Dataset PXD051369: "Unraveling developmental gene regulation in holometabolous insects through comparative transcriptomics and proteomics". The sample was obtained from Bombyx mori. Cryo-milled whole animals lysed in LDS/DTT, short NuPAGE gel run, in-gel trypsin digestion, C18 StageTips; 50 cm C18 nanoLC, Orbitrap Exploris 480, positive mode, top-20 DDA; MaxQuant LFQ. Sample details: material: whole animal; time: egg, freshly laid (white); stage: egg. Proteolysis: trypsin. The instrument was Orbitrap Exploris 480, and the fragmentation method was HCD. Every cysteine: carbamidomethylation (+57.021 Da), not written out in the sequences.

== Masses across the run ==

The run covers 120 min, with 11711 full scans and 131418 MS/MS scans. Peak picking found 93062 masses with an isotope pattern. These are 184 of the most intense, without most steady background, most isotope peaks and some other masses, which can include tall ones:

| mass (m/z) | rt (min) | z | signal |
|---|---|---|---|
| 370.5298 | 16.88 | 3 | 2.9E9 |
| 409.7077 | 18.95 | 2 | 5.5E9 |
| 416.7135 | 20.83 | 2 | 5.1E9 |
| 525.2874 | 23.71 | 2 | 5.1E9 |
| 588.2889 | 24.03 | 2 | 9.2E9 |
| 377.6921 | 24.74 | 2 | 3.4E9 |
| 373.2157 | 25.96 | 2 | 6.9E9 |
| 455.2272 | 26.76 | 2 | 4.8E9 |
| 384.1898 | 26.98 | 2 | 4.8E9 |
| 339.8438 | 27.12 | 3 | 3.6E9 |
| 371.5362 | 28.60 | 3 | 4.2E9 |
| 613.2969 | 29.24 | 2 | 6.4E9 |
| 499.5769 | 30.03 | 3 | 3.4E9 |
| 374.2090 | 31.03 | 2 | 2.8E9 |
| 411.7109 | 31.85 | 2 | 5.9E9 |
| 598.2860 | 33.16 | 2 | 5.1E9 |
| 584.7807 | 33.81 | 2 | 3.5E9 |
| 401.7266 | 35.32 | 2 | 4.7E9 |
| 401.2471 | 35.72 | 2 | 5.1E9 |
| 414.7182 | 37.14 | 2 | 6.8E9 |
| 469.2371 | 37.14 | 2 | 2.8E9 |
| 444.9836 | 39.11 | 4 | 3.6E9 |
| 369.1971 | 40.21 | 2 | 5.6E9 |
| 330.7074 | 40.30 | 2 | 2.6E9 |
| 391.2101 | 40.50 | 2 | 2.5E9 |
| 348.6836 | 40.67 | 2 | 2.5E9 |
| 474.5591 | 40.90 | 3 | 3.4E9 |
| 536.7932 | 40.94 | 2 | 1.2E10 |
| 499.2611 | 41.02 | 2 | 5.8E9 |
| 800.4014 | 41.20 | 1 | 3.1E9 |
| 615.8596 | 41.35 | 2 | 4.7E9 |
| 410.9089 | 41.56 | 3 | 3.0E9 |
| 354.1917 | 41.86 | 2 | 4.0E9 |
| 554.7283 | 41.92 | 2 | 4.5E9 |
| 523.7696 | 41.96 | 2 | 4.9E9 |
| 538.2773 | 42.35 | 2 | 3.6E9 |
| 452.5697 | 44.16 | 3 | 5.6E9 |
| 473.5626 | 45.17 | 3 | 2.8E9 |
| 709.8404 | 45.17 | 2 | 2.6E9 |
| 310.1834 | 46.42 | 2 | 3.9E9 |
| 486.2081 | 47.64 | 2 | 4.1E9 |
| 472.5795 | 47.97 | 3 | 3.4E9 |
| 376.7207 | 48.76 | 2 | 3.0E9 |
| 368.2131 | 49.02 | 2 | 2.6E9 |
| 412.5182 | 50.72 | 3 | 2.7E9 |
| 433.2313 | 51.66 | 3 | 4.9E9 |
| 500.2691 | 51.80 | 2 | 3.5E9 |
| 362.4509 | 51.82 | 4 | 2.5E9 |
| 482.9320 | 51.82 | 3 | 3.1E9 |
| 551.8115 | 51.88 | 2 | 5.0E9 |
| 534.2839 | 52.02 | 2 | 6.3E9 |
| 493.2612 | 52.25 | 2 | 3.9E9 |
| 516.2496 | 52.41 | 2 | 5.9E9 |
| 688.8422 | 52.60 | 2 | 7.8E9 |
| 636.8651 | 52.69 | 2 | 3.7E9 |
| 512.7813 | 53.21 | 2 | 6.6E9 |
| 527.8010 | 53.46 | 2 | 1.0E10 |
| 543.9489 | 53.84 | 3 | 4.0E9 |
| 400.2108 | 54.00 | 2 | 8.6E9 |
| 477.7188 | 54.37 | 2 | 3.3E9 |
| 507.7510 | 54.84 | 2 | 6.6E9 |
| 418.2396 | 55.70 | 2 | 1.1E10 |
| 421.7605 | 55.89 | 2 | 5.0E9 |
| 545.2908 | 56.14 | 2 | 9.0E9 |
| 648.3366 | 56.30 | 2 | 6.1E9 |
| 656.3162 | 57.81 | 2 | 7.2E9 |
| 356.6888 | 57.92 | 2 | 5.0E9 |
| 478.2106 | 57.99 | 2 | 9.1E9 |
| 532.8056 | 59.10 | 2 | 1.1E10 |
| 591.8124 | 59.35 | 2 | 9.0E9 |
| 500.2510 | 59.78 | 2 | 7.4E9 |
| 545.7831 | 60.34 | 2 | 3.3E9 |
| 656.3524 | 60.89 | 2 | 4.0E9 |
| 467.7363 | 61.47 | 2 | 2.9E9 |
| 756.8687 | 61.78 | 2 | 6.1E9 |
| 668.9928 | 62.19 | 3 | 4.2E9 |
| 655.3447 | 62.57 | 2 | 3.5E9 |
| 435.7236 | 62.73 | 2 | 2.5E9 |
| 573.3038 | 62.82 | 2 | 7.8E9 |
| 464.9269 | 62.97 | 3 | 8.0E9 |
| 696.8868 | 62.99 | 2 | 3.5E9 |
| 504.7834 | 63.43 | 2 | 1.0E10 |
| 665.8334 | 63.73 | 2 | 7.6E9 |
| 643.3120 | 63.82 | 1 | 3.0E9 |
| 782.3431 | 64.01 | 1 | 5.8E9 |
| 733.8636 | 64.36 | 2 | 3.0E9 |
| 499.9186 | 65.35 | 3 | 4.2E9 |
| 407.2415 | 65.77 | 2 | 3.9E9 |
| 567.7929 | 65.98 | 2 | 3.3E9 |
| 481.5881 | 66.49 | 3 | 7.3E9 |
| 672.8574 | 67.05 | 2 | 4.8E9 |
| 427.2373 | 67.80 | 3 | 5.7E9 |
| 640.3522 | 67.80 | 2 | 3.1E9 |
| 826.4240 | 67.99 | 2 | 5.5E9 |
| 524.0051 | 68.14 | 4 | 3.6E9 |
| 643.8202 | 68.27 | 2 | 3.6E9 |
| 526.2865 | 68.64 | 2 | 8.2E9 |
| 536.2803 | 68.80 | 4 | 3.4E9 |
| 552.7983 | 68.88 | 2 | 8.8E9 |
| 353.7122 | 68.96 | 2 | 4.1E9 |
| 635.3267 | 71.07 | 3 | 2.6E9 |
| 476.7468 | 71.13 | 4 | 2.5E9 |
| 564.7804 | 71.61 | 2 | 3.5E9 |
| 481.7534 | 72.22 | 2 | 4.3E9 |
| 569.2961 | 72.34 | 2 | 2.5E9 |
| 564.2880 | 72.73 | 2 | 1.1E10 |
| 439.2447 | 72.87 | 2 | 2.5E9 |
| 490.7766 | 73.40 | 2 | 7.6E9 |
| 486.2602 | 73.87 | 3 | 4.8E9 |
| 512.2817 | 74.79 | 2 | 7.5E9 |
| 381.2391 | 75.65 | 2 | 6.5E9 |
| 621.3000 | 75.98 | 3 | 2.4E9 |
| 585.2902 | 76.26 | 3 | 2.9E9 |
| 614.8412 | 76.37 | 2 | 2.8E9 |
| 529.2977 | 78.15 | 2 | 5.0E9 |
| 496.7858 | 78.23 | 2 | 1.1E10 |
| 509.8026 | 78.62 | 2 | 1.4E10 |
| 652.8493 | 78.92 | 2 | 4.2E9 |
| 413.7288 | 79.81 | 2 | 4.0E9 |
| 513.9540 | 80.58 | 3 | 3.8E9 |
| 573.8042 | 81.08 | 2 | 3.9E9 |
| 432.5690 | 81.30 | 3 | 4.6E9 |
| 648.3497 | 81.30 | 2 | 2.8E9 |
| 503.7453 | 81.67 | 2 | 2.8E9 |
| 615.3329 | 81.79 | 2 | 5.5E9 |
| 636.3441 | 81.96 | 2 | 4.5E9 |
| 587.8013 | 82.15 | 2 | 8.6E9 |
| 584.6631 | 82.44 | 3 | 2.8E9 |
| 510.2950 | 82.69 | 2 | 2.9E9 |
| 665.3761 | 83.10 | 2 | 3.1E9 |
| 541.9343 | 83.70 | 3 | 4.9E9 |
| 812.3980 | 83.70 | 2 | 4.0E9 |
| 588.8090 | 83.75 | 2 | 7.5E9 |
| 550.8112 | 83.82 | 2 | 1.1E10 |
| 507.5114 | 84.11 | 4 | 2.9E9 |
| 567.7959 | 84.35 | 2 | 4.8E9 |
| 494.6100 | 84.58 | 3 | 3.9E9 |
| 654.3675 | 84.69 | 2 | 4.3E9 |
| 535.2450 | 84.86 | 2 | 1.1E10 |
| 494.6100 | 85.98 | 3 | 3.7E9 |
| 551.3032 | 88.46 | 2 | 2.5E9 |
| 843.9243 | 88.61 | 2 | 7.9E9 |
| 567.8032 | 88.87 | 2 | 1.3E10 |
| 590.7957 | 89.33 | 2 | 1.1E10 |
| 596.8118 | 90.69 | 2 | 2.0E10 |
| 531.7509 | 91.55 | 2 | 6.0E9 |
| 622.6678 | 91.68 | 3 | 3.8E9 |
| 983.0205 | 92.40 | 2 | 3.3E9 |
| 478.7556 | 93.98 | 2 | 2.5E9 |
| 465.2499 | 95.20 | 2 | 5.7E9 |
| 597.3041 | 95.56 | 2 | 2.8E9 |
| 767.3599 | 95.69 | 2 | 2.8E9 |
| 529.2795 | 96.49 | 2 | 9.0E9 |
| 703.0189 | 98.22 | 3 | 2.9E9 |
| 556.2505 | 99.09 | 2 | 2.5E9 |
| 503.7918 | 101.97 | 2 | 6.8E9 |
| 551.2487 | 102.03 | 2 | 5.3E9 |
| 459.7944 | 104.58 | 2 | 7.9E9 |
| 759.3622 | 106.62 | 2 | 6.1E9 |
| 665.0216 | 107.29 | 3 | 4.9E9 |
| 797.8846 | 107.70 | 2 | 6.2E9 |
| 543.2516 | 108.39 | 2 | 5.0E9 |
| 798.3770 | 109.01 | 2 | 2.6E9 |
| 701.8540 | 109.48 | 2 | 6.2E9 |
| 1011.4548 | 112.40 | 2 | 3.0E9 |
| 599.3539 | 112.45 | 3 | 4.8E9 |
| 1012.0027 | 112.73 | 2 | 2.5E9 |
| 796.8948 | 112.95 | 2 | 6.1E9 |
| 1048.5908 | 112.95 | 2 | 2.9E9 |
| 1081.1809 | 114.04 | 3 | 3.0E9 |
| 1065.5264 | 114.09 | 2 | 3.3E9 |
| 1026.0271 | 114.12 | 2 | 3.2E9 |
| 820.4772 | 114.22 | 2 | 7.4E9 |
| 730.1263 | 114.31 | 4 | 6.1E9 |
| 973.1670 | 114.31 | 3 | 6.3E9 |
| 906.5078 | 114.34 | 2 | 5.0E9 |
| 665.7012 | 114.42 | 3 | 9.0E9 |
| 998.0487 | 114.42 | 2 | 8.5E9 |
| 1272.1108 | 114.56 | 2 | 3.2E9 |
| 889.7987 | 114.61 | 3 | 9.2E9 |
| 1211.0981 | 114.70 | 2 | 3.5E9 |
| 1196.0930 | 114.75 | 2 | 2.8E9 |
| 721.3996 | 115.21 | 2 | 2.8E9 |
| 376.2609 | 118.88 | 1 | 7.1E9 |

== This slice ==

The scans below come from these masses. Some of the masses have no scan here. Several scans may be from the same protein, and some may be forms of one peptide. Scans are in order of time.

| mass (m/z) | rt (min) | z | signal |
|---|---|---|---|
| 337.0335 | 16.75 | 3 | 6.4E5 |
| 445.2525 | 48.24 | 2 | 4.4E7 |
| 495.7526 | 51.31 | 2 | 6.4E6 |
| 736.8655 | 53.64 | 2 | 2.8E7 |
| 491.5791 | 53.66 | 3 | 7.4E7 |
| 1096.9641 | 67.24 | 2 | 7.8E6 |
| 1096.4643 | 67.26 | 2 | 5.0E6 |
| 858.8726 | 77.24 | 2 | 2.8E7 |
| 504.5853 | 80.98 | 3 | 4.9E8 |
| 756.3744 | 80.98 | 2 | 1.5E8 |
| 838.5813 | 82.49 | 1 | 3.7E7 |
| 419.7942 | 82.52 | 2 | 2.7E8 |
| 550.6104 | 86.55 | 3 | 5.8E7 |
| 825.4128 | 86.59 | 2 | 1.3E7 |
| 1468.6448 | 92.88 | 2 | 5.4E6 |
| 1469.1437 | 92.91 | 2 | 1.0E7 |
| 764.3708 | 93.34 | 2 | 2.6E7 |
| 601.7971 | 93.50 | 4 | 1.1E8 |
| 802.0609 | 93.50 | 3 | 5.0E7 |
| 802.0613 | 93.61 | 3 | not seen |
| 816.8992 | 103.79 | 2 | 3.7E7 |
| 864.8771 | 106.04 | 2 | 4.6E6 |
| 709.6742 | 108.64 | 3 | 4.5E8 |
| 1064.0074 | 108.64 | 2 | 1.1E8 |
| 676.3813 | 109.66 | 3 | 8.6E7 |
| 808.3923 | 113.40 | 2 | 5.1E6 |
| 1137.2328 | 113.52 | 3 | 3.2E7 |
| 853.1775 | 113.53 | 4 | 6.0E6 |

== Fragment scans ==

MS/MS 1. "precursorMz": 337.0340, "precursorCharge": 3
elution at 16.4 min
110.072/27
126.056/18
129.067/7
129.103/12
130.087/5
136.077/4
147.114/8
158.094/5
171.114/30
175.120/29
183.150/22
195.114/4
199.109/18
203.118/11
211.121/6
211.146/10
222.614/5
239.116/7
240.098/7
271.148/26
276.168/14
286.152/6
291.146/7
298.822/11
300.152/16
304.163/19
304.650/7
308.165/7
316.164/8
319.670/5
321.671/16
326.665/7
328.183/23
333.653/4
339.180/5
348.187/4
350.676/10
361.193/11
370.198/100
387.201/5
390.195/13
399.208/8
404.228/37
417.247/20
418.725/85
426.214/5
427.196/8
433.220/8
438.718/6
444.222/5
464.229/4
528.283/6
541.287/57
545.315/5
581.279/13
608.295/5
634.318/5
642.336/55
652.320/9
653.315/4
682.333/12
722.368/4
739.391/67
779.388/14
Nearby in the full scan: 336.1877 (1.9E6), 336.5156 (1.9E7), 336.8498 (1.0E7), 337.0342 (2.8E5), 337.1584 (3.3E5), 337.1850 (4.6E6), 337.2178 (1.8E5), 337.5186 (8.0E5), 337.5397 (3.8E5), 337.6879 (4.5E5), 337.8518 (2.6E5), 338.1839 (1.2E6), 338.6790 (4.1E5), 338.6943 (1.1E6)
Peak annotations: nothing assigned
Possible sequences: unidentified

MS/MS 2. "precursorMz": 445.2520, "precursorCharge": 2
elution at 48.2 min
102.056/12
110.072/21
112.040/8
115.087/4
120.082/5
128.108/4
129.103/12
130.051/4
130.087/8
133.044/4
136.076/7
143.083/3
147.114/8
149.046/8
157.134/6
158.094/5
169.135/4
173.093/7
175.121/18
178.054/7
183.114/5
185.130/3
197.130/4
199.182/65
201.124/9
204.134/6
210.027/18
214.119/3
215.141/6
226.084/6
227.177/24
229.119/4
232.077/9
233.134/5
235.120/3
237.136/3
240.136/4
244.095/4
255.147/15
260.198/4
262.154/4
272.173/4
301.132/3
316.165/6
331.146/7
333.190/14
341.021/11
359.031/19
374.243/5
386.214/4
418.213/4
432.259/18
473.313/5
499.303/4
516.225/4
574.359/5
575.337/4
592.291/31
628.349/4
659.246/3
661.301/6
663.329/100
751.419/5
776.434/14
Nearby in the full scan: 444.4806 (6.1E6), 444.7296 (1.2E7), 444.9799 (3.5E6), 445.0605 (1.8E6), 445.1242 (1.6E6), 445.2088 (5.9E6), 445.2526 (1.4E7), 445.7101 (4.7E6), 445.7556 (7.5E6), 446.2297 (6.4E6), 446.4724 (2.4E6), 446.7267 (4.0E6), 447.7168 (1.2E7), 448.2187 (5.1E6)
Peak annotations: 175.121 = y1; 262.154 = y2; 333.190 = y3; 432.259 = y4; 592.291 = y5; 663.329 = y6; 227.177 = b2; 628.349 = b6; 158.094 = y1-17; 316.165 = y3-17; 199.182 = a2; 157.134 = int LA-28; 185.130 = int LA; 232.077 = int AC; 331.146 = int ACV; 133.044 = C(cam) immonium
Possible sequences:
#1 LLACVASR [0.99]

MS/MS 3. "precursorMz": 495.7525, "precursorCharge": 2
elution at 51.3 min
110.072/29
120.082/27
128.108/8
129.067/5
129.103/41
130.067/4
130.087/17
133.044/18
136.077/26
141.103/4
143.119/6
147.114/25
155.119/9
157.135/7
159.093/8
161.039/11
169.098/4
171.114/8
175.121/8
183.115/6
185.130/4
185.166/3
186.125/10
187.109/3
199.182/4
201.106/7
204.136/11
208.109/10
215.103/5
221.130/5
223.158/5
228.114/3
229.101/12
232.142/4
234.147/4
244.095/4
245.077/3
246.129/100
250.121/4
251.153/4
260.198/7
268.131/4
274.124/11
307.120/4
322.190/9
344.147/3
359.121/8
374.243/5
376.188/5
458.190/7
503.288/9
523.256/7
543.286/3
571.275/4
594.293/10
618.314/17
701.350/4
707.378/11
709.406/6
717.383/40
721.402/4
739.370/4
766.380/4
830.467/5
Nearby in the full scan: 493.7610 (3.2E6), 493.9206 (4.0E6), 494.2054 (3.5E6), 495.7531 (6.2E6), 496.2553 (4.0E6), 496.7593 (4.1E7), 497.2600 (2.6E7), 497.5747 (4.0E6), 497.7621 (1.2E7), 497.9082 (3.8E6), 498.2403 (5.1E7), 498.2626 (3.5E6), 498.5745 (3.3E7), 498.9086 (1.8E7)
Peak annotations: 147.114 = y1; 260.198 = y2; 374.243 = y3; 503.288 = y4; 618.314 = y5; 717.383 = y6; 830.467 = y7; 274.124 = b2; 129.103 = y1-18; 130.087 = y1-17; 133.044 = a1; 246.129 = a2; 344.147 = int VDE; 359.121 = int DEN; 458.190 = int VDEN
Possible sequences:
#1 CIVDENLK [0.99]

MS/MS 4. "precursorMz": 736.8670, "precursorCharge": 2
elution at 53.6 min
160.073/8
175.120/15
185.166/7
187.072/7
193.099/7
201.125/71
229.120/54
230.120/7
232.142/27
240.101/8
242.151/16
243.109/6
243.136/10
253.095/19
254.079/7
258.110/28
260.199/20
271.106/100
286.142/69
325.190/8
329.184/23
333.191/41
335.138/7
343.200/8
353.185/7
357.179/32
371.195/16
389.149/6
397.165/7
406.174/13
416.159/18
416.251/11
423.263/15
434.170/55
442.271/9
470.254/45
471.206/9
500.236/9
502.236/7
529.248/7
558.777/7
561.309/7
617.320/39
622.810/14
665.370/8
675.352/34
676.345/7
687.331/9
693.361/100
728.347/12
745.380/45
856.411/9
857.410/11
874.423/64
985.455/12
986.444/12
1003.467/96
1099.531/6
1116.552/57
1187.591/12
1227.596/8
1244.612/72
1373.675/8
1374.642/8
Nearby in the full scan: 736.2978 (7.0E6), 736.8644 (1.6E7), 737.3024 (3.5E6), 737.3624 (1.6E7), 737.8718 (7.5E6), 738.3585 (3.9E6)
Peak annotations: 175.120 = y1; 232.142 = y2; 333.191 = y3; 470.254 = y4; 617.320 = y5; 745.380 = y6; 874.423 = y7; 502.236 = y8^2; 1116.552 = y9; 558.777 = y9^2; 1187.591 = y10; 1244.612 = y11; 622.810 = y11^2; 687.331 = y12^2; 229.120 = b2; 286.142 = b3; 357.179 = b4; 728.347 = b7; 856.411 = b8; 1099.531 = y9-17; 201.125 = a2; 329.184 = a4; 187.072 = int EG; 240.101 = int EQ-18; 242.151 = int GAL; 243.136 = int LE; 258.110 = int EQ; 371.195 = int EGAL; 500.236 = int LEEQ
Possible sequences:
#1 VEGALEEQFHTGR [0.99]

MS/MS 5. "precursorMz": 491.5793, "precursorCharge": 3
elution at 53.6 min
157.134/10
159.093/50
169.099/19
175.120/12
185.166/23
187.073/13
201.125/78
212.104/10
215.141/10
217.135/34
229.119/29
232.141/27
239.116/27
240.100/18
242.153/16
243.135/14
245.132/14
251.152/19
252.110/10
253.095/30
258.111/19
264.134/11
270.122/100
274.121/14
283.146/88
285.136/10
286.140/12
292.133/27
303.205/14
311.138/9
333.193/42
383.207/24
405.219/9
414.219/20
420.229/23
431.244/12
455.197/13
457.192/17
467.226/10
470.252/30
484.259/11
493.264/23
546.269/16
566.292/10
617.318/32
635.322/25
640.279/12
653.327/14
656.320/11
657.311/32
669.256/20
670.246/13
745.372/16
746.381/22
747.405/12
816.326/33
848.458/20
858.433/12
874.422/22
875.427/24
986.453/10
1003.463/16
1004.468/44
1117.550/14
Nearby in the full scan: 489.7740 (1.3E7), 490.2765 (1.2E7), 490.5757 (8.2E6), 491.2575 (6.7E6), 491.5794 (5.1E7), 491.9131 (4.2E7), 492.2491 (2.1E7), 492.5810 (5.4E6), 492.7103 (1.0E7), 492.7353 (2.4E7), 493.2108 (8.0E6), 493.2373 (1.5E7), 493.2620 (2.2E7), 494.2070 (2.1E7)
The same neutral mass as scan 4, in a different charge state and at about the same time. The peaks in common include that scan's b2, b3, y1, y2, y3, y5, y6 and y7.
Peak annotations: 175.120 = y1; 232.141 = y2; 333.193 = y3; 617.318 = y5; 745.372 = y6; 874.422 = y7; 229.119 = b2; 286.140 = b3; 1003.463 = b9; 986.453 = b9-17; 201.125 = a2; 240.100 = int EGA-18; 242.153 = int GAL; 258.111 = int EGA; 875.427 = y7 iso1
Possible sequences:
#1 VEGALEEQFHTGR [0.99]

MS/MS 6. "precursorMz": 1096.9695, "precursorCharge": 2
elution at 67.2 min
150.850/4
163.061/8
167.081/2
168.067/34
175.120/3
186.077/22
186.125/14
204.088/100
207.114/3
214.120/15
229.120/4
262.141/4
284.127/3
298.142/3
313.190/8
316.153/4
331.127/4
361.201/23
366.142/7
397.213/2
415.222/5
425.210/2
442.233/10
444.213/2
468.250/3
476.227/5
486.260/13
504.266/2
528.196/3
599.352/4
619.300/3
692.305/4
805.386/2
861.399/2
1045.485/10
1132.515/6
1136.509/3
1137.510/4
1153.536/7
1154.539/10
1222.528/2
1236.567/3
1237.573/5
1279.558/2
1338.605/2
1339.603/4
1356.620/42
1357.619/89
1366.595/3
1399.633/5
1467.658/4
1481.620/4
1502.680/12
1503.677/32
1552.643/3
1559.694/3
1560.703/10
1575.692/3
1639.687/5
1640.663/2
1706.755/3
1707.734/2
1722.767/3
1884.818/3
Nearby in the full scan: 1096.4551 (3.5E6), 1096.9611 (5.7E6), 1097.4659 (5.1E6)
Peak annotations: 175.120 = y1; 361.201 = y2; 476.227 = y3; 692.305 = y5; 805.386 = y6; 207.114 = a2; 168.067 = HexNAc-2H2O oxonium; 186.077 = HexNAc-H2O oxonium; 204.088 = HexNAc oxonium; 366.142 = HexHexNAc oxonium; 528.196 = Hex2HexNAc oxonium; 1153.536 = Y0; 1356.620 = Y1; 1502.680 = Y1+Fuc; 1559.694 = Y2; 444.213 = int NLTD
Possible sequences:
#1 AYNLTDDWR carrying about 1038 Da of N-glycan of unsettled composition, taking the precursor as the M+1 isotope peak [0.90]

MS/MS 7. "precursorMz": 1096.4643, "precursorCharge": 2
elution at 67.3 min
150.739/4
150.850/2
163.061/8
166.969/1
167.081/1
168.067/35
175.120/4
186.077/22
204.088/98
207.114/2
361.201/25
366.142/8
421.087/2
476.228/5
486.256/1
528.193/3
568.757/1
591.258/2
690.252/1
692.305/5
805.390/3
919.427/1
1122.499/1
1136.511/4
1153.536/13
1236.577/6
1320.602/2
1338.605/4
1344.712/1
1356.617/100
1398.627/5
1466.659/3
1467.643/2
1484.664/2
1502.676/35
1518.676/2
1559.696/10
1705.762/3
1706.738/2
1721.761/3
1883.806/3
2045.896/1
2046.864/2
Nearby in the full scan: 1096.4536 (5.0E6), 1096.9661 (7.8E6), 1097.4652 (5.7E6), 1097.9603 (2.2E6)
Peak annotations: 175.120 = y1; 361.201 = y2; 476.228 = y3; 591.258 = y4; 692.305 = y5; 805.390 = y6; 919.427 = y7; 207.114 = a2; 168.067 = HexNAc-2H2O oxonium; 186.077 = HexNAc-H2O oxonium; 204.088 = HexNAc oxonium; 366.142 = HexHexNAc oxonium; 528.193 = Hex2HexNAc oxonium; 1153.536 = Y0; 1356.617 = Y1; 1502.676 = Y1+Fuc; 1559.696 = Y2; 1705.762 = Y2+Fuc; 1721.761 = Y3; 1883.806 = Y4
Possible sequences:
#1 AYNLTDDWR plus an N-glycan near 1038 Da; its composition is open [0.90]

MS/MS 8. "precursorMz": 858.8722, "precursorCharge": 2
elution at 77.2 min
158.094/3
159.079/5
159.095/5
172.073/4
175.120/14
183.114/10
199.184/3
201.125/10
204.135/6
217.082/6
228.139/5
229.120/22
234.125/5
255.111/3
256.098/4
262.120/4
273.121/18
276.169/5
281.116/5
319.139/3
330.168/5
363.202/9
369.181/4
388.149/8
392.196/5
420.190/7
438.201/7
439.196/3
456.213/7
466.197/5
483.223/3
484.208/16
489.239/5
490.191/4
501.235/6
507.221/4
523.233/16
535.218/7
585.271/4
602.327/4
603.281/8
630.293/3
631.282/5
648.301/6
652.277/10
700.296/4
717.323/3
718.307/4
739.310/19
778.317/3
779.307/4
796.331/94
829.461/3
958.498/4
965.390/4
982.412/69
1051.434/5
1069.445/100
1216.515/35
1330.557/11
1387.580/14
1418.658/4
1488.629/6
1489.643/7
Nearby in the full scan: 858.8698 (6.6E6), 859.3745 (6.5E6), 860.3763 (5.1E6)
Peak annotations: 175.120 = y1; 276.169 = y2; 363.202 = y3; 523.233 = y4; 652.277 = y5; 739.310 = y6; 796.331 = y7; 982.412 = y8; 1069.445 = y9; 1216.515 = y10; 1330.557 = y11; 1387.580 = y12; 1488.629 = y13; 229.120 = b2; 330.168 = b3; 501.235 = b5; 648.301 = b6; 158.094 = y1-17; 778.317 = y7-18; 779.307 = y7-17; 965.390 = y8-17; 1051.434 = y9-18; 369.181 = b4-18; 483.223 = b5-18; 484.208 = b5-17; 630.293 = b6-18; 631.282 = b6-17; 717.323 = b7-18; 718.307 = b7-17; 201.125 = a2; 159.079 = int TG; 172.073 = int GN; 217.082 = int DT; 234.125 = int NF-28; 255.111 = int TGN-18; 262.120 = int NF; 273.121 = int TGN; 388.149 = int DTGN; 420.190 = int TGNF; 159.095 = W immonium; 1489.643 = y13 iso1
Possible sequences:
#1 LDTGNFSWGSECSTR [0.99]

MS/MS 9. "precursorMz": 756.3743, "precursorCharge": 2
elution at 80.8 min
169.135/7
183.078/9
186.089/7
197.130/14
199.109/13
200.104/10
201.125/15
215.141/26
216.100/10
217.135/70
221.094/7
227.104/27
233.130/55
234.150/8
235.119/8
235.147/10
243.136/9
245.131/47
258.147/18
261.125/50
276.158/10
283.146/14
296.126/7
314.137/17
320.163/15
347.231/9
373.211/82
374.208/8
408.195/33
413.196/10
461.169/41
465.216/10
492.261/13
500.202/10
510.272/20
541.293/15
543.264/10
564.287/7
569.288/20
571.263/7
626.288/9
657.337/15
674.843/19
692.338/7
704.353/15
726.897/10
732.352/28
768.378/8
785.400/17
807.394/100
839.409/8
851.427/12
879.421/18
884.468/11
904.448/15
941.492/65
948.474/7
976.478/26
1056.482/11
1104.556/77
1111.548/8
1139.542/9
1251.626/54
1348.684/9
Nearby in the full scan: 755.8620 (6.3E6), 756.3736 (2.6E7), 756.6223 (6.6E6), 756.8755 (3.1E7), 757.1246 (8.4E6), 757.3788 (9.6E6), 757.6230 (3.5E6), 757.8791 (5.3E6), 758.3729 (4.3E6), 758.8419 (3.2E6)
Peak annotations: 276.158 = y2; 373.211 = y3; 510.272 = y4; 657.337 = y5; 785.400 = y6; 884.468 = y7; 941.492 = y8; 1104.556 = y9; 1251.626 = y10; 1348.684 = y11; 674.843 = y11^2; 261.125 = b2; 408.195 = b3; 571.263 = b4; 1139.542 = b9; 258.147 = y2-18; 492.261 = y4-18; 768.378 = y6-17; 233.130 = a2; 543.264 = a4; 1111.548 = a9; 199.109 = int PE-28; 217.135 = int PF-28; 221.094 = int YG; 227.104 = int PE; 235.119 = int HP; 245.131 = int PF; 320.163 = int YGV; 413.196 = int QFH; 465.216 = int PFYG; 564.287 = int PFYGV
Possible sequences:
#1 YPFYGVQFHPEK [0.99]

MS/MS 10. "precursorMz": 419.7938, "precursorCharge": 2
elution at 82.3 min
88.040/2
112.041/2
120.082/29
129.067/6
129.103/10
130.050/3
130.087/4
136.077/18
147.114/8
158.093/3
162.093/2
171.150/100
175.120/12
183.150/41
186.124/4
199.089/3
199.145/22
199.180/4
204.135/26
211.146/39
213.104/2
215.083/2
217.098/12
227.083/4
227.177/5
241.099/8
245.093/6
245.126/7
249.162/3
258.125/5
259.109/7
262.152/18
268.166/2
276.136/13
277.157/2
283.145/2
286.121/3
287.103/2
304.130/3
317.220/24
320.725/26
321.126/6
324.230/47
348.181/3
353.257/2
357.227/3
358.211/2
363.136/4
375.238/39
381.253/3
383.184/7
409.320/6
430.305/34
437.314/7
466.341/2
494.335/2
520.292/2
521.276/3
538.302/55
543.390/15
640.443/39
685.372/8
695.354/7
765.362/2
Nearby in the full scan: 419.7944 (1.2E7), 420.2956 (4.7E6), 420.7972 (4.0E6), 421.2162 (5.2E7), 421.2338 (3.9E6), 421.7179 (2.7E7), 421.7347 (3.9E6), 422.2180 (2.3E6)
Peak annotations: 147.114 = y1; 204.135 = y2; 317.220 = y3; 430.305 = y4; 543.390 = y5; 640.443 = y6; 320.725 = y6^2; 199.145 = b2; 129.103 = y1-18; 130.087 = y1-17; 186.124 = y2-18; 171.150 = a2; 324.230 = int PIL; 437.314 = int PILI; 494.335 = int PILIG
Possible sequences:
#1 VVPILIGK [0.99]

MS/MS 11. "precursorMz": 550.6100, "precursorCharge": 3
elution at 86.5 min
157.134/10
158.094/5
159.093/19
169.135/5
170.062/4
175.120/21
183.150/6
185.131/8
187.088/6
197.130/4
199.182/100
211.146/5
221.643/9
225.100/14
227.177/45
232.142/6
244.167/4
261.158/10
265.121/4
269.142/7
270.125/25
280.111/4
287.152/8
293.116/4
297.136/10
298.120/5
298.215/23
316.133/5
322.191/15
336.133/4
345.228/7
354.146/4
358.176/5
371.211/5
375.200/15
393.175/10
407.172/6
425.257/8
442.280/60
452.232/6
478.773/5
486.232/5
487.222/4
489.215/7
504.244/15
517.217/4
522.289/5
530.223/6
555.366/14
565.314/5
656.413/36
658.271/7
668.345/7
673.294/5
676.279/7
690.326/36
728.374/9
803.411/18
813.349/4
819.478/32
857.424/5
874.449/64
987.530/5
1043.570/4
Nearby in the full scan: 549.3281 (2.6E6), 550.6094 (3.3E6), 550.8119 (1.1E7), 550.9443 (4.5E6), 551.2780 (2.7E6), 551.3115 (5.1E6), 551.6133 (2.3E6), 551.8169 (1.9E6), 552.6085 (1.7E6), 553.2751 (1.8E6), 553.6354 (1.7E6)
Peak annotations: 175.120 = y1; 232.142 = y2; 345.228 = y3; 442.280 = y4; 221.643 = y4^2; 555.366 = y5; 656.413 = y6; 819.478 = y7; 478.773 = y8^2; 1043.570 = y9; 522.289 = y9^2; 668.345 = y11^2; 158.094 = y1-17; 425.257 = y4-17; 297.136 = b2-18; 298.120 = b2-17; 676.279 = b5-18; 407.172 = b6-18^2; 287.152 = a2; 336.133 = int ESH-18; 354.146 = int ESH; 489.215 = int SHYT; 159.093 = W immonium
Possible sequences:
#1 QWYESHYTLPLGR [0.99]
Another precursor seems to contribute: LIALWENNK, charge 2, m/z 550.81; its peaks: 227.177 = b2; 261.158 = y2; 298.215 = b3; 375.200 = y3; 504.244 = y4; 690.326 = y5; 803.411 = y6; 874.449 = y7; 987.530 = y8

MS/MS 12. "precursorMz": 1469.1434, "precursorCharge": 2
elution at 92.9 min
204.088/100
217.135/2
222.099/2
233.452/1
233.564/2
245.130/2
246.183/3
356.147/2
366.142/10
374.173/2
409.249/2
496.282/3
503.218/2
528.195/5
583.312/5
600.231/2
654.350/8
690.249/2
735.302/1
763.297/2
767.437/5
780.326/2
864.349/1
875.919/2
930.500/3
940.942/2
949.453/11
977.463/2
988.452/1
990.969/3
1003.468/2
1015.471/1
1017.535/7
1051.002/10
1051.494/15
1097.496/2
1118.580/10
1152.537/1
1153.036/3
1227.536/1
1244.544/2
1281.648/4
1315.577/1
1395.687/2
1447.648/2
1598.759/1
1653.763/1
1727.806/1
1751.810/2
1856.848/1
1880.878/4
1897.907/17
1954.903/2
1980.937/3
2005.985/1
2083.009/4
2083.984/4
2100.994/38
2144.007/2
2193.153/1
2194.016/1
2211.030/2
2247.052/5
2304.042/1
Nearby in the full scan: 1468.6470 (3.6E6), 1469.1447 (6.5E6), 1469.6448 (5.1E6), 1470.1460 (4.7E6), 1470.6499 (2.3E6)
Peak annotations: 246.183 = y2; 409.249 = y3; 496.282 = y4; 583.312 = y5; 654.350 = y6; 767.437 = y7; 930.500 = y8; 1017.535 = y9; 1118.580 = y10; 1281.648 = y11; 1395.687 = y12; 1653.763 = y14; 875.919 = y15^2; 245.130 = b2; 374.173 = b3; 503.218 = b4; 780.326 = b6; 1244.544 = b10; 1751.810 = b15; 600.231 = b5-17; 763.297 = b6-17; 864.349 = b7-17; 1227.536 = b10-17; 217.135 = a2; 204.088 = HexNAc oxonium; 366.142 = HexHexNAc oxonium; 528.195 = Hex2HexNAc oxonium; 949.453 = Y0^2; 1051.002 = Y1^2; 1152.537 = Y2^2; 1897.907 = Y0; 2100.994 = Y1; 2247.052 = Y1+Fuc; 2304.042 = Y2; 356.147 = int PEE; 1153.036 = Y2^2 iso1
Possible sequences:
#1 FPEEN[Glycan:HexNAc2Hex3Fuc1]YTSYIASSYVK isolated at M+1 [0.90]

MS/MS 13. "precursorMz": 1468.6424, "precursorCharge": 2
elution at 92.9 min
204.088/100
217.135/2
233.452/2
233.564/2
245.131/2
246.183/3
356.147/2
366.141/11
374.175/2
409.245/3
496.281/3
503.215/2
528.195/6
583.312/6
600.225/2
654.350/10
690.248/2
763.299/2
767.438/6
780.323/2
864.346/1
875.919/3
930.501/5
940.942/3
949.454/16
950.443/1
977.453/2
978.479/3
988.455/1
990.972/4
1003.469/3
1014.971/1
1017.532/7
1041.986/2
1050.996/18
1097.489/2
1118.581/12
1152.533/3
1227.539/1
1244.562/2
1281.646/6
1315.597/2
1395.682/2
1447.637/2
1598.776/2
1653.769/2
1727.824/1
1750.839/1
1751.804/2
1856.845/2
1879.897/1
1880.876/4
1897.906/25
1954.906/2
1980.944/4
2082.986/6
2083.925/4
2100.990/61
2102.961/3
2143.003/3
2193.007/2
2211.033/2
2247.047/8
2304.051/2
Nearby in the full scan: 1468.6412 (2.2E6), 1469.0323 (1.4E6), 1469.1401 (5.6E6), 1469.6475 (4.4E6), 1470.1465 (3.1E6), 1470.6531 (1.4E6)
Peak annotations: 246.183 = y2; 409.245 = y3; 496.281 = y4; 583.312 = y5; 654.350 = y6; 767.438 = y7; 930.501 = y8; 1017.532 = y9; 1118.581 = y10; 1281.646 = y11; 1395.682 = y12; 1653.769 = y14; 1750.839 = y15; 875.919 = y15^2; 245.131 = b2; 374.175 = b3; 503.215 = b4; 780.323 = b6; 1244.562 = b10; 1315.597 = b11; 1751.804 = b15; 600.225 = b5-17; 763.299 = b6-17; 864.346 = b7-17; 1227.539 = b10-17; 217.135 = a2; 204.088 = HexNAc oxonium; 366.141 = HexHexNAc oxonium; 528.195 = Hex2HexNAc oxonium; 949.454 = Y0^2; 1050.996 = Y1^2; 1152.533 = Y2^2; 1897.906 = Y0; 2100.990 = Y1; 2247.047 = Y1+Fuc; 2304.051 = Y2; 356.147 = int PEE
Possible sequences:
#1 FPEEN[Glycan:HexNAc2Hex3Fuc1]YTSYIASSYVK [0.90]

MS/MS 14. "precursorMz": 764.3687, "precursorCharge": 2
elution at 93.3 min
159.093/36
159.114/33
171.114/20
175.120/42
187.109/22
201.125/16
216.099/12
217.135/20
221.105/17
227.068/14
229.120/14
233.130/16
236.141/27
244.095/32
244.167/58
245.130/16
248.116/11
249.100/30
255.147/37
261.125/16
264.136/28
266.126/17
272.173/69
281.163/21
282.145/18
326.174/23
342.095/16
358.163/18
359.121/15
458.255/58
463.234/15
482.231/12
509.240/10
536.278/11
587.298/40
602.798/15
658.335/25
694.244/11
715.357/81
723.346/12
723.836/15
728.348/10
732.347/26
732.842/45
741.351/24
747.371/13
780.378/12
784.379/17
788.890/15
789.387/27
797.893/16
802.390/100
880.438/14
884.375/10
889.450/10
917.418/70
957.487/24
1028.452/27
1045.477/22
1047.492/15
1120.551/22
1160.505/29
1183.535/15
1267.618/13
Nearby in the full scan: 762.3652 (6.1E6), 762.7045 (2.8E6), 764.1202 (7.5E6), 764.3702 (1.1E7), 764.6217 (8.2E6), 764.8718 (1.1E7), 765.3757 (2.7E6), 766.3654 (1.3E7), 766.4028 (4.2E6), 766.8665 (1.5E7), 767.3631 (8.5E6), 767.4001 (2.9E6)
Peak annotations: nothing assigned
Possible sequences: no peptide assigned

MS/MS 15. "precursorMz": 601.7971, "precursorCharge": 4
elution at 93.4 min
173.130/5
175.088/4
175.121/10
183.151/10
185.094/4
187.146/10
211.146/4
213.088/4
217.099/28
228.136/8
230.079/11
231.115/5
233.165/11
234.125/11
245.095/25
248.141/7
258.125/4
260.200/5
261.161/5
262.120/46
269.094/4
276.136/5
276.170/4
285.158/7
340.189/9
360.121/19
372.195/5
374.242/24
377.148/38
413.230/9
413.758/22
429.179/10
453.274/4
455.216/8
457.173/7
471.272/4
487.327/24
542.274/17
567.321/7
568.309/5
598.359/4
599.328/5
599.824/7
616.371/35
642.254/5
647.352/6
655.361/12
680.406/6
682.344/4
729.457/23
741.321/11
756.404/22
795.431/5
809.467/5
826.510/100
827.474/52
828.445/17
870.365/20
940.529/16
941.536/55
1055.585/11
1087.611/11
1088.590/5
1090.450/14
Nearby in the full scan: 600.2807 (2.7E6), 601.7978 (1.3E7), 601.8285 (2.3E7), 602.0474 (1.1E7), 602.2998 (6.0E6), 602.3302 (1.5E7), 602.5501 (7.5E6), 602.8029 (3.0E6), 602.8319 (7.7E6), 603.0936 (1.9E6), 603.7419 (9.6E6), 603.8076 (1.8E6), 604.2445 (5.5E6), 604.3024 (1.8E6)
Peak annotations: 175.121 = y1; 276.170 = y2; 413.230 = y3; 542.274 = y4; 655.361 = y5; 756.404 = y6; 940.529 = y8; 1087.611 = y9; 741.321 = b7; 870.365 = b8; 1090.450 = b10; 599.328 = y10-18^2; 599.824 = y10-17^2; 173.130 = a2
Possible sequences:
#1 VTSHSNDEYGVQFIATIEHTR [0.99]
Another precursor seems to contribute: FNDPIEINLK, charge 2, m/z 601.83; its peaks: 260.200 = y2; 262.120 = b2; 374.242 = y3; 377.148 = b3; 487.327 = y4; 616.371 = y5; 729.457 = y6; 826.510 = y7; 941.536 = y8; 1055.585 = y9

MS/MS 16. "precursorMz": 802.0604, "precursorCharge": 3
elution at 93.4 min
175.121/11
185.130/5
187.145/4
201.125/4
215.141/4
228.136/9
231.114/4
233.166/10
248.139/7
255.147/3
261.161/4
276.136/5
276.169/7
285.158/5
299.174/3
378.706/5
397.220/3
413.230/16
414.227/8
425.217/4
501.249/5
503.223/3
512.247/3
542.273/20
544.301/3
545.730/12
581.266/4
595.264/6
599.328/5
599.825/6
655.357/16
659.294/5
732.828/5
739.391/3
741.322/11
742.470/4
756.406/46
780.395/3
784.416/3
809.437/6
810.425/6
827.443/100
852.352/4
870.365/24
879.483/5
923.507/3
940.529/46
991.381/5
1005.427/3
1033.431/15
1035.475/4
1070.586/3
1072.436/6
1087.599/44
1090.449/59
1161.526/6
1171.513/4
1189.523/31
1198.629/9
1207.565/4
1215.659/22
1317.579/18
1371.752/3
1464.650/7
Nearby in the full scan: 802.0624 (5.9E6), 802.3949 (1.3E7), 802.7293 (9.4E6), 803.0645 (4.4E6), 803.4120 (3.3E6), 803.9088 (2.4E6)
The same neutral mass as scan 15, at another charge and at about the same time. Shared peaks include that scan's y1, y2, y3, y4, y5, y6, y8 and y9.
Peak annotations: 175.121 = y1; 276.169 = y2; 413.230 = y3; 542.273 = y4; 655.357 = y5; 756.406 = y6; 378.706 = y6^2; 827.443 = y7; 414.227 = y7^2; 940.529 = y8; 1087.599 = y9; 544.301 = y9^2; 1215.659 = y10; 1371.752 = y12; 201.125 = b2; 425.217 = b4; 512.247 = b5; 741.322 = b7; 870.365 = b8; 1033.431 = b9; 1090.449 = b10; 545.730 = b10^2; 1189.523 = b11; 595.264 = b11^2; 1317.579 = b12; 659.294 = b12^2; 1464.650 = b13; 732.828 = b13^2; 809.437 = y7-18; 923.507 = y8-17; 1198.629 = y10-17; 599.328 = y10-18^2; 599.825 = y10-17^2; 852.352 = b8-18; 1072.436 = b10-18; 1171.513 = b11-18; 397.220 = a4; 1161.526 = a11; 185.130 = int IA; 187.145 = int TI-28; 215.141 = int TI; 228.136 = int VQ; 233.166 = int FI-28; 248.139 = int QF-28; 261.161 = int FI; 276.136 = int QF; 285.158 = int GVQ
Possible sequences:
#1 VTSHSNDEYGVQFIATIEHTR [0.99]

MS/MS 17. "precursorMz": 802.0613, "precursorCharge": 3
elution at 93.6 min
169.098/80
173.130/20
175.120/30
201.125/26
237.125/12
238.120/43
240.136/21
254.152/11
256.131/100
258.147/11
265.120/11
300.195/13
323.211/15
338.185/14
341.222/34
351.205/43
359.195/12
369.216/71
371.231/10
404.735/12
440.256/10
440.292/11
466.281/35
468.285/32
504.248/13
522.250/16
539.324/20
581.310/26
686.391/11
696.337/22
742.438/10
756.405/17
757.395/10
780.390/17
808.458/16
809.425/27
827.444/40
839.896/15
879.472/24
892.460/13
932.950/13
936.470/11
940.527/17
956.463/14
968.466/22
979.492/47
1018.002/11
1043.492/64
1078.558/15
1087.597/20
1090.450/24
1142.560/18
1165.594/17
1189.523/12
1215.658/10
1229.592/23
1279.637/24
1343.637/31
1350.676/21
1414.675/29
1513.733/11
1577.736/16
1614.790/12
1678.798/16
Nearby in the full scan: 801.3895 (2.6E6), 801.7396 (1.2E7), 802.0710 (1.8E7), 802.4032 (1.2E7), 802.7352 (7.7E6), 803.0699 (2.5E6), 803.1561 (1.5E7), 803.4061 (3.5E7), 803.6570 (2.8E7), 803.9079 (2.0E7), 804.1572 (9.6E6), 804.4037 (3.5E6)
Same precursor as scan 16 and at about the same time. The peaks in common include that scan's b10, b11, y1, y6, y7, y8, y9 and y10.
Peak annotations: 175.120 = y1; 756.405 = y6; 827.444 = y7; 940.527 = y8; 1087.597 = y9; 1215.658 = y10; 201.125 = b2; 1090.450 = b10; 1189.523 = b11; 1577.736 = b14; 809.425 = y7-18; 173.130 = a2
Possible sequences:
#1 VTSHSNDEYGVQFIATIEHTR [0.90]

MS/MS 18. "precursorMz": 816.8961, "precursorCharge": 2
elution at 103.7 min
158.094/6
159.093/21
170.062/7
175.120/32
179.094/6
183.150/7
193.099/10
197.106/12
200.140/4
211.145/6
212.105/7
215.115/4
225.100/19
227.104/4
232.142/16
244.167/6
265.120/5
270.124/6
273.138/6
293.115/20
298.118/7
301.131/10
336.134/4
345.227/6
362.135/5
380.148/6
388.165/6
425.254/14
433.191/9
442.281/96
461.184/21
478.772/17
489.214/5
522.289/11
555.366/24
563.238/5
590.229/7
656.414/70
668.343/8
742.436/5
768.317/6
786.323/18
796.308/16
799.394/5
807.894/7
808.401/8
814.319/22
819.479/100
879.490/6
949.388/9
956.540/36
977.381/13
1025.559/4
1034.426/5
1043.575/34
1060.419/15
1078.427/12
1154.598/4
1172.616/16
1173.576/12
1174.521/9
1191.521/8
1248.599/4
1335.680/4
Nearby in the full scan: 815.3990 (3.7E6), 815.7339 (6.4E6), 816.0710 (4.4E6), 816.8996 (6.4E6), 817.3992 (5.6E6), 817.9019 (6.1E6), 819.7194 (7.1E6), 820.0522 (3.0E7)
Against scan 11, the neutral mass is about 17.03 Da lighter. The peaks in common include that scan's y4, y5, y6, y7, y8^2, y9, y9^2 and y11^2.
Peak annotations: 175.120 = y1; 232.142 = y2; 345.227 = y3; 442.281 = y4; 555.366 = y5; 656.414 = y6; 819.479 = y7; 956.540 = y8; 478.772 = y8^2; 1043.575 = y9; 522.289 = y9^2; 1172.616 = y10; 1335.680 = y11; 668.343 = y11^2; 298.118 = b2; 461.184 = b3; 590.229 = b4; 814.319 = b6; 977.381 = b7; 1078.427 = b8; 1191.521 = b9; 158.094 = y1-17; 215.115 = y2-17; 425.254 = y4-17; 1025.559 = y9-18; 1154.598 = y10-18; 796.308 = b6-18; 1060.419 = b8-18; 270.124 = a2; 433.191 = a3; 786.323 = a6; 949.388 = a7; 807.894 = prec-18^2; 183.150 = int LP-28; 197.106 = int SH-28; 211.145 = int LP; 225.100 = int SH; 265.120 = int YT; 273.138 = int HY-28; 293.115 = int YE; 301.131 = int HY; 362.135 = int YES-18; 380.148 = int YES; 388.165 = int SHY; 489.214 = int SHYT; 159.093 = W immonium; 808.401 = prec-18^2 iso1
Possible sequences:
#1 [Gln->pyro-Glu]-QWYESHYTLPLGR [0.99]

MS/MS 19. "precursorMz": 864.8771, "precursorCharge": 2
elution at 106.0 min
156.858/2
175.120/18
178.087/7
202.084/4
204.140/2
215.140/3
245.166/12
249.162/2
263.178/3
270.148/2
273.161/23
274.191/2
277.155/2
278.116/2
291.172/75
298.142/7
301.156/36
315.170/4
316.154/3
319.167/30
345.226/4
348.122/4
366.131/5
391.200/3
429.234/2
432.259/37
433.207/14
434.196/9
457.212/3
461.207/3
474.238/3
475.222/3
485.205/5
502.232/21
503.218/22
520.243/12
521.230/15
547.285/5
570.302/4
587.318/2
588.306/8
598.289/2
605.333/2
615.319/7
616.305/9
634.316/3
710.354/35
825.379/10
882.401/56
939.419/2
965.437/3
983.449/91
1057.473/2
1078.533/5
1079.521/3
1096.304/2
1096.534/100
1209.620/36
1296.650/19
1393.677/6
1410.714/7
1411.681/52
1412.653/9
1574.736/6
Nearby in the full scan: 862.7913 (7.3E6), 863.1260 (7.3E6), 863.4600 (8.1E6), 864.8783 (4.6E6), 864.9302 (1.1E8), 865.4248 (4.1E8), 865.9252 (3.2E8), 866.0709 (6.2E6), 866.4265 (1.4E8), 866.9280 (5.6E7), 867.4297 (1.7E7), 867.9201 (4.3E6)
Peak annotations: nothing assigned
Possible sequences: no reliable match

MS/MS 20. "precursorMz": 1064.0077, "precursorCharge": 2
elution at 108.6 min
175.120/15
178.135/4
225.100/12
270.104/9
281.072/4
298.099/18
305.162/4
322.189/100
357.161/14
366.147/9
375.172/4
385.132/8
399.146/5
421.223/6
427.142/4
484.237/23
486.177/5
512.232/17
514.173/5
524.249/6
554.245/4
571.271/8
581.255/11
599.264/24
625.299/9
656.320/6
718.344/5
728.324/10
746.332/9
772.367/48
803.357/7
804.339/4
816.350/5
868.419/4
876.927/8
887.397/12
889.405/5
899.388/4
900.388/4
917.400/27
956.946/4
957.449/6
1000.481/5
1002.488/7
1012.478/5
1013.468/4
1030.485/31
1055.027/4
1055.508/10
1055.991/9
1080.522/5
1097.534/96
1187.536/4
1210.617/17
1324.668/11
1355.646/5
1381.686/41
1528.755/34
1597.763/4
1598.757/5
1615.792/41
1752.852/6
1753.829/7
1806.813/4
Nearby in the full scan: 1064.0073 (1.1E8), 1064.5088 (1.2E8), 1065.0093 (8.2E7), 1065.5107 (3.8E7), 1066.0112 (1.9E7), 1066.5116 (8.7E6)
Peak annotations: 175.120 = y1; 322.189 = y2; 524.249 = y4; 625.299 = y5; 772.367 = y6; 887.397 = y7; 1000.481 = y8; 1097.534 = y9; 1210.617 = y10; 1324.668 = y11; 1381.686 = y12; 1528.755 = y13; 1615.792 = y14; 1752.852 = y15; 876.927 = y15^2; 956.946 = y16^2; 375.172 = b3; 512.232 = b4; 599.264 = b5; 746.332 = b6; 803.357 = b7; 917.400 = b8; 1030.485 = b9; 1355.646 = b12; 305.162 = y2-17; 1597.763 = y14-18; 1598.757 = y14-17; 868.419 = y15-17^2; 357.161 = b3-18; 581.255 = b5-18; 728.324 = b6-18; 899.388 = b8-18; 1012.478 = b9-18; 1013.468 = b9-17; 484.237 = a4; 571.271 = a5; 718.344 = a6; 889.405 = a8; 1002.488 = a9; 225.100 = int HS; 270.104 = int CH-28; 298.099 = int CH; 385.132 = int CHS; 399.146 = int TCH; 486.177 = int TCHS; 900.388 = b8-18 iso1; 957.449 = y16^2 iso1
Possible sequences:
#1 ITCHSFGNLPLDFTSDFR [0.99]

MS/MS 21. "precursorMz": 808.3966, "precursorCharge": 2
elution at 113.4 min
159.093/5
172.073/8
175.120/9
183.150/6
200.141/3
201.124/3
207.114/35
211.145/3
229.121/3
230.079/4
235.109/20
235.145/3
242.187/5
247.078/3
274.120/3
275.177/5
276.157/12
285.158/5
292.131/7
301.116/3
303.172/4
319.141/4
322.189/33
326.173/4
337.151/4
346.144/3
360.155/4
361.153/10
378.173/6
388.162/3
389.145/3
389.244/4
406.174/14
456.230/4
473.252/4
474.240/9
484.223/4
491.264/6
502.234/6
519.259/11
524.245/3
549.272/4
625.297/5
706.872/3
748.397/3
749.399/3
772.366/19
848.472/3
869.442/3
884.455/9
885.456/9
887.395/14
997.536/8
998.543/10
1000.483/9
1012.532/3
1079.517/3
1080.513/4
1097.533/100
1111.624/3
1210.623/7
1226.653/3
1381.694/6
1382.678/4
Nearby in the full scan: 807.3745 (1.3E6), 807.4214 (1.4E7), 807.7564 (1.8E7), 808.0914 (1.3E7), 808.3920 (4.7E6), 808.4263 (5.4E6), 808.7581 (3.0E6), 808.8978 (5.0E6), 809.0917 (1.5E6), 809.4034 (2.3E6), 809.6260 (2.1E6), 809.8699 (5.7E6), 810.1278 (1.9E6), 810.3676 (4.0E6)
Against scan 20, this peptide measures about 511.22 Da lighter. The peaks in common include that scan's y4, y5, y6, y7, y8, y9, y10 and y12. Shifted by that mass: that scan's b6 to 235.109 (b2 here), b7 to 292.131 (b3 here), b8 to 406.174 (b4 here), b9 to 519.259 (b5 here).
Peak annotations: 175.120 = y1; 322.189 = y2; 524.245 = y4; 625.297 = y5; 772.366 = y6; 887.395 = y7; 1000.483 = y8; 1097.533 = y9; 549.272 = y9^2; 1210.623 = y10; 1381.694 = y12; 235.109 = b2; 292.131 = b3; 406.174 = b4; 519.259 = b5; 1079.517 = y9-18; 1080.513 = y9-17; 274.120 = b3-18; 388.162 = b4-18; 389.145 = b4-17; 502.234 = b5-17; 207.114 = a2; 491.264 = a5; 172.073 = int GN; 183.150 = int LP-28; 201.124 = int LD-28; 211.145 = int LP; 229.121 = int LD; 285.158 = int GNL; 319.141 = int FGN; 326.173 = int PLD
Possible sequences:
#1 SFGNLPLDFTSDFR [0.99]

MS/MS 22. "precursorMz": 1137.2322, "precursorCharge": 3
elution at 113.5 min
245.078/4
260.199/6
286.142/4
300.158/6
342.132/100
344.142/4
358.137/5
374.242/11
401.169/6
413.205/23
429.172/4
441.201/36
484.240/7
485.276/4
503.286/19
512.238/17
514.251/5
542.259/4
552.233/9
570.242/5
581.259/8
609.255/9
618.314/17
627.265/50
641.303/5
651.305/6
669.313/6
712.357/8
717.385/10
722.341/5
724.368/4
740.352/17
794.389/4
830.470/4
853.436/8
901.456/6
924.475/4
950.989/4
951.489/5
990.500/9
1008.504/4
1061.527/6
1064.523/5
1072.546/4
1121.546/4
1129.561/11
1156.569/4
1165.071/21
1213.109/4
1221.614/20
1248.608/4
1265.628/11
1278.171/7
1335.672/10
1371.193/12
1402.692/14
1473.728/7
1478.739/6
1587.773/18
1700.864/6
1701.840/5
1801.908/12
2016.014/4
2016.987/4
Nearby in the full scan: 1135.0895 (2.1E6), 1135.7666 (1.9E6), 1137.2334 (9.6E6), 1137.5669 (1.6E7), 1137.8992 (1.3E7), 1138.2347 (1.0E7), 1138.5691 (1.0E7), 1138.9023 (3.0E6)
Relative to scan 3, the neutral mass is about 2419.18 Da heavier. The peaks in common include that scan's y2, y3, y4, y5, y6 and y7.
Peak annotations: 260.199 = y2; 374.242 = y3; 503.286 = y4; 618.314 = y5; 717.385 = y6; 830.470 = y7; 990.500 = y8; 1265.628 = y10; 1402.692 = y11; 1473.728 = y12; 1587.773 = y13; 794.389 = y13^2; 1700.864 = y14; 1801.908 = y15; 901.456 = y15^2; 950.989 = y16^2; 2016.014 = y17; 1008.504 = y17^2; 1129.561 = y19^2; 1165.071 = y20^2; 1221.614 = y21^2; 1278.171 = y22^2; 1335.672 = y23^2; 1371.193 = y24^2; 570.242 = b5; 669.313 = b6; 740.352 = b7; 485.276 = y4-18; 1156.569 = y20-17^2; 1213.109 = y21-17^2; 552.233 = b5-18; 651.305 = b6-18; 722.341 = b7-18; 1248.608 = b12-18; 1064.523 = b20-17^2; 712.357 = a7; 245.078 = int ED; 286.142 = int DVA; 300.158 = int ADI; 342.132 = int PED; 358.137 = int NQD; 401.169 = int DVAD; 441.201 = int VPED; 512.238 = int PEDVA; 627.265 = int PEDVAD; 951.489 = y16^2 iso1
Possible sequences:
#1 EVPEDVADILANQDVTINAHQFCIVDENLK [0.99]

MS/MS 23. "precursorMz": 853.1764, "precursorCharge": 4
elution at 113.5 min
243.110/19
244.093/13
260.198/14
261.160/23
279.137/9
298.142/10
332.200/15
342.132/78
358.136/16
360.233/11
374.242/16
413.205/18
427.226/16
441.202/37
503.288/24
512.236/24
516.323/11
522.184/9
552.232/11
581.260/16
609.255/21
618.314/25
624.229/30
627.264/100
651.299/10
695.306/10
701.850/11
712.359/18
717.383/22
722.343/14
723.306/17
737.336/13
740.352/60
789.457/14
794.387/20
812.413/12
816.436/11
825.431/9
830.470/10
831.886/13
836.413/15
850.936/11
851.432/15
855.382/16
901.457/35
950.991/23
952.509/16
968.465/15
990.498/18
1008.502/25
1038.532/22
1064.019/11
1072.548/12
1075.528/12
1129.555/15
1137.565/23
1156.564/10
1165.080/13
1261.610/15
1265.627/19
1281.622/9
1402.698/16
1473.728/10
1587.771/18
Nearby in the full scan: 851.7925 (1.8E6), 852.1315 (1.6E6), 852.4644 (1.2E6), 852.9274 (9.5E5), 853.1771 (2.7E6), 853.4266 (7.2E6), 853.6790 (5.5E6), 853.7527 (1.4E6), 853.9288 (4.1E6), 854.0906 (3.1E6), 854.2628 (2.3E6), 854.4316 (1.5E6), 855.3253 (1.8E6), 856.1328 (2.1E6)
Same neutral mass as scan 22, in a different charge state and at about the same time. Shared peaks include that scan's y12, y13, y13^2, y15^2, y16^2, y17^2, y19^2 and y20^2.
Peak annotations: 260.198 = y2; 374.242 = y3; 503.288 = y4; 618.314 = y5; 717.383 = y6; 830.470 = y7; 990.498 = y8; 1137.565 = y9; 1265.627 = y10; 1402.698 = y11; 701.850 = y11^2; 1473.728 = y12; 1587.771 = y13; 794.387 = y13^2; 850.936 = y14^2; 901.457 = y15^2; 950.991 = y16^2; 1008.502 = y17^2; 1072.548 = y18^2; 1129.555 = y19^2; 1165.080 = y20^2; 740.352 = b7; 855.382 = b8; 968.465 = b9; 1156.564 = y20-17^2; 552.232 = b5-18; 651.299 = b6-18; 722.343 = b7-18; 1064.019 = b20-18^2; 1281.622 = b23-18^2; 712.359 = a7; 243.110 = int NQ; 244.093 = int QD; 342.132 = int PED; 358.136 = int NQD; 441.202 = int VPED; 512.236 = int PEDVA; 627.264 = int PEDVAD; 851.432 = y14^2 iso1
Possible sequences:
#1 EVPEDVADILANQDVTINAHQFCIVDENLK [0.99]

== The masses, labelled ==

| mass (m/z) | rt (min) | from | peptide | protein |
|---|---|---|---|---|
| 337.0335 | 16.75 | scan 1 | unknown | - |
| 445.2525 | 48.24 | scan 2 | LLACVASR | RpS8 |
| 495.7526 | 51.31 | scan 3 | CIVDENLK | folate gamma-glutamyl hydrolase (A0A8R2R0W1) |
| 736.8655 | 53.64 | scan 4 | VEGALEEQFHTGR | RpS8 |
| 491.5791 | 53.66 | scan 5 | VEGALEEQFHTGR | RpS8 |
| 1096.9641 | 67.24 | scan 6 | AYNLTDDWR plus an N-glycan near 1038 Da; its composition is open, taking the precursor as the M+1 isotope peak | folate gamma-glutamyl hydrolase (A0A8R2R0W1) |
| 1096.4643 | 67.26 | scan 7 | AYNLTDDWR carrying about 1038 Da of N-glycan of unsettled composition | folate gamma-glutamyl hydrolase (A0A8R2R0W1) |
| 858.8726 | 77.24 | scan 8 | LDTGNFSWGSECSTR | RpS8 |
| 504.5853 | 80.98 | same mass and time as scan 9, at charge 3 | YPFYGVQFHPEK | folate gamma-glutamyl hydrolase (A0A8R2R0W1) |
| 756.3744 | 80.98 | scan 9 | YPFYGVQFHPEK | folate gamma-glutamyl hydrolase (A0A8R2R0W1) |
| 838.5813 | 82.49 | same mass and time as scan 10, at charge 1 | VVPILIGK | folate gamma-glutamyl hydrolase (A0A8R2R0W1) |
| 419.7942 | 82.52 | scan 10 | VVPILIGK | folate gamma-glutamyl hydrolase (A0A8R2R0W1) |
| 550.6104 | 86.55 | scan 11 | QWYESHYTLPLGR | RpS8 |
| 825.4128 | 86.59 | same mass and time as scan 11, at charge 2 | QWYESHYTLPLGR | RpS8 |
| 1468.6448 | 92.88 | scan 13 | FPEEN[Glycan:HexNAc2Hex3Fuc1]YTSYIASSYVK | folate gamma-glutamyl hydrolase (A0A8R2R0W1) |
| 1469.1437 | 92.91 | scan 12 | FPEEN[Glycan:HexNAc2Hex3Fuc1]YTSYIASSYVK isolated at M+1 | folate gamma-glutamyl hydrolase (A0A8R2R0W1) |
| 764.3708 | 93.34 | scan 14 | unknown | - |
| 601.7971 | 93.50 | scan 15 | VTSHSNDEYGVQFIATIEHTR | folate gamma-glutamyl hydrolase (A0A8R2R0W1) |
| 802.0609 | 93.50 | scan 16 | VTSHSNDEYGVQFIATIEHTR | folate gamma-glutamyl hydrolase (A0A8R2R0W1) |
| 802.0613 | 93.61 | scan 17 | VTSHSNDEYGVQFIATIEHTR | folate gamma-glutamyl hydrolase (A0A8R2R0W1) |
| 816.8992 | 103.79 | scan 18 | [Gln->pyro-Glu]-QWYESHYTLPLGR | RpS8 |
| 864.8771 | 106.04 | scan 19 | unknown | - |
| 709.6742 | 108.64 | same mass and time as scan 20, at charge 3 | ITCHSFGNLPLDFTSDFR | folate gamma-glutamyl hydrolase (A0A8R2R0W1) |
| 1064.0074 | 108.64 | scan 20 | ITCHSFGNLPLDFTSDFR | folate gamma-glutamyl hydrolase (A0A8R2R0W1) |
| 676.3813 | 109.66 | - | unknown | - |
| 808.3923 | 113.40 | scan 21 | SFGNLPLDFTSDFR | folate gamma-glutamyl hydrolase (A0A8R2R0W1) |
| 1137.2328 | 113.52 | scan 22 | EVPEDVADILANQDVTINAHQFCIVDENLK | folate gamma-glutamyl hydrolase (A0A8R2R0W1) |
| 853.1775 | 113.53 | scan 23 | EVPEDVADILANQDVTINAHQFCIVDENLK | folate gamma-glutamyl hydrolase (A0A8R2R0W1) |

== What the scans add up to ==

- Scans 2, 4, 5, 8, 11 and 18: 4 peptides of 40S ribosomal protein S8 (RpS8, Q5UAN6). These scans cover residues 60-74, 111-123 and 158-178 of its 208 residues.
- Scans 3, 6, 7, 9, 10, 12, 13, 15, 16, 17, 20, 21, 22 and 23: 9 peptides of folate gamma-glutamyl hydrolase (A0A8R2R0W1). These scans cover residues 117-132, 141-148, 225-242 and 249-320 of its 399 residues.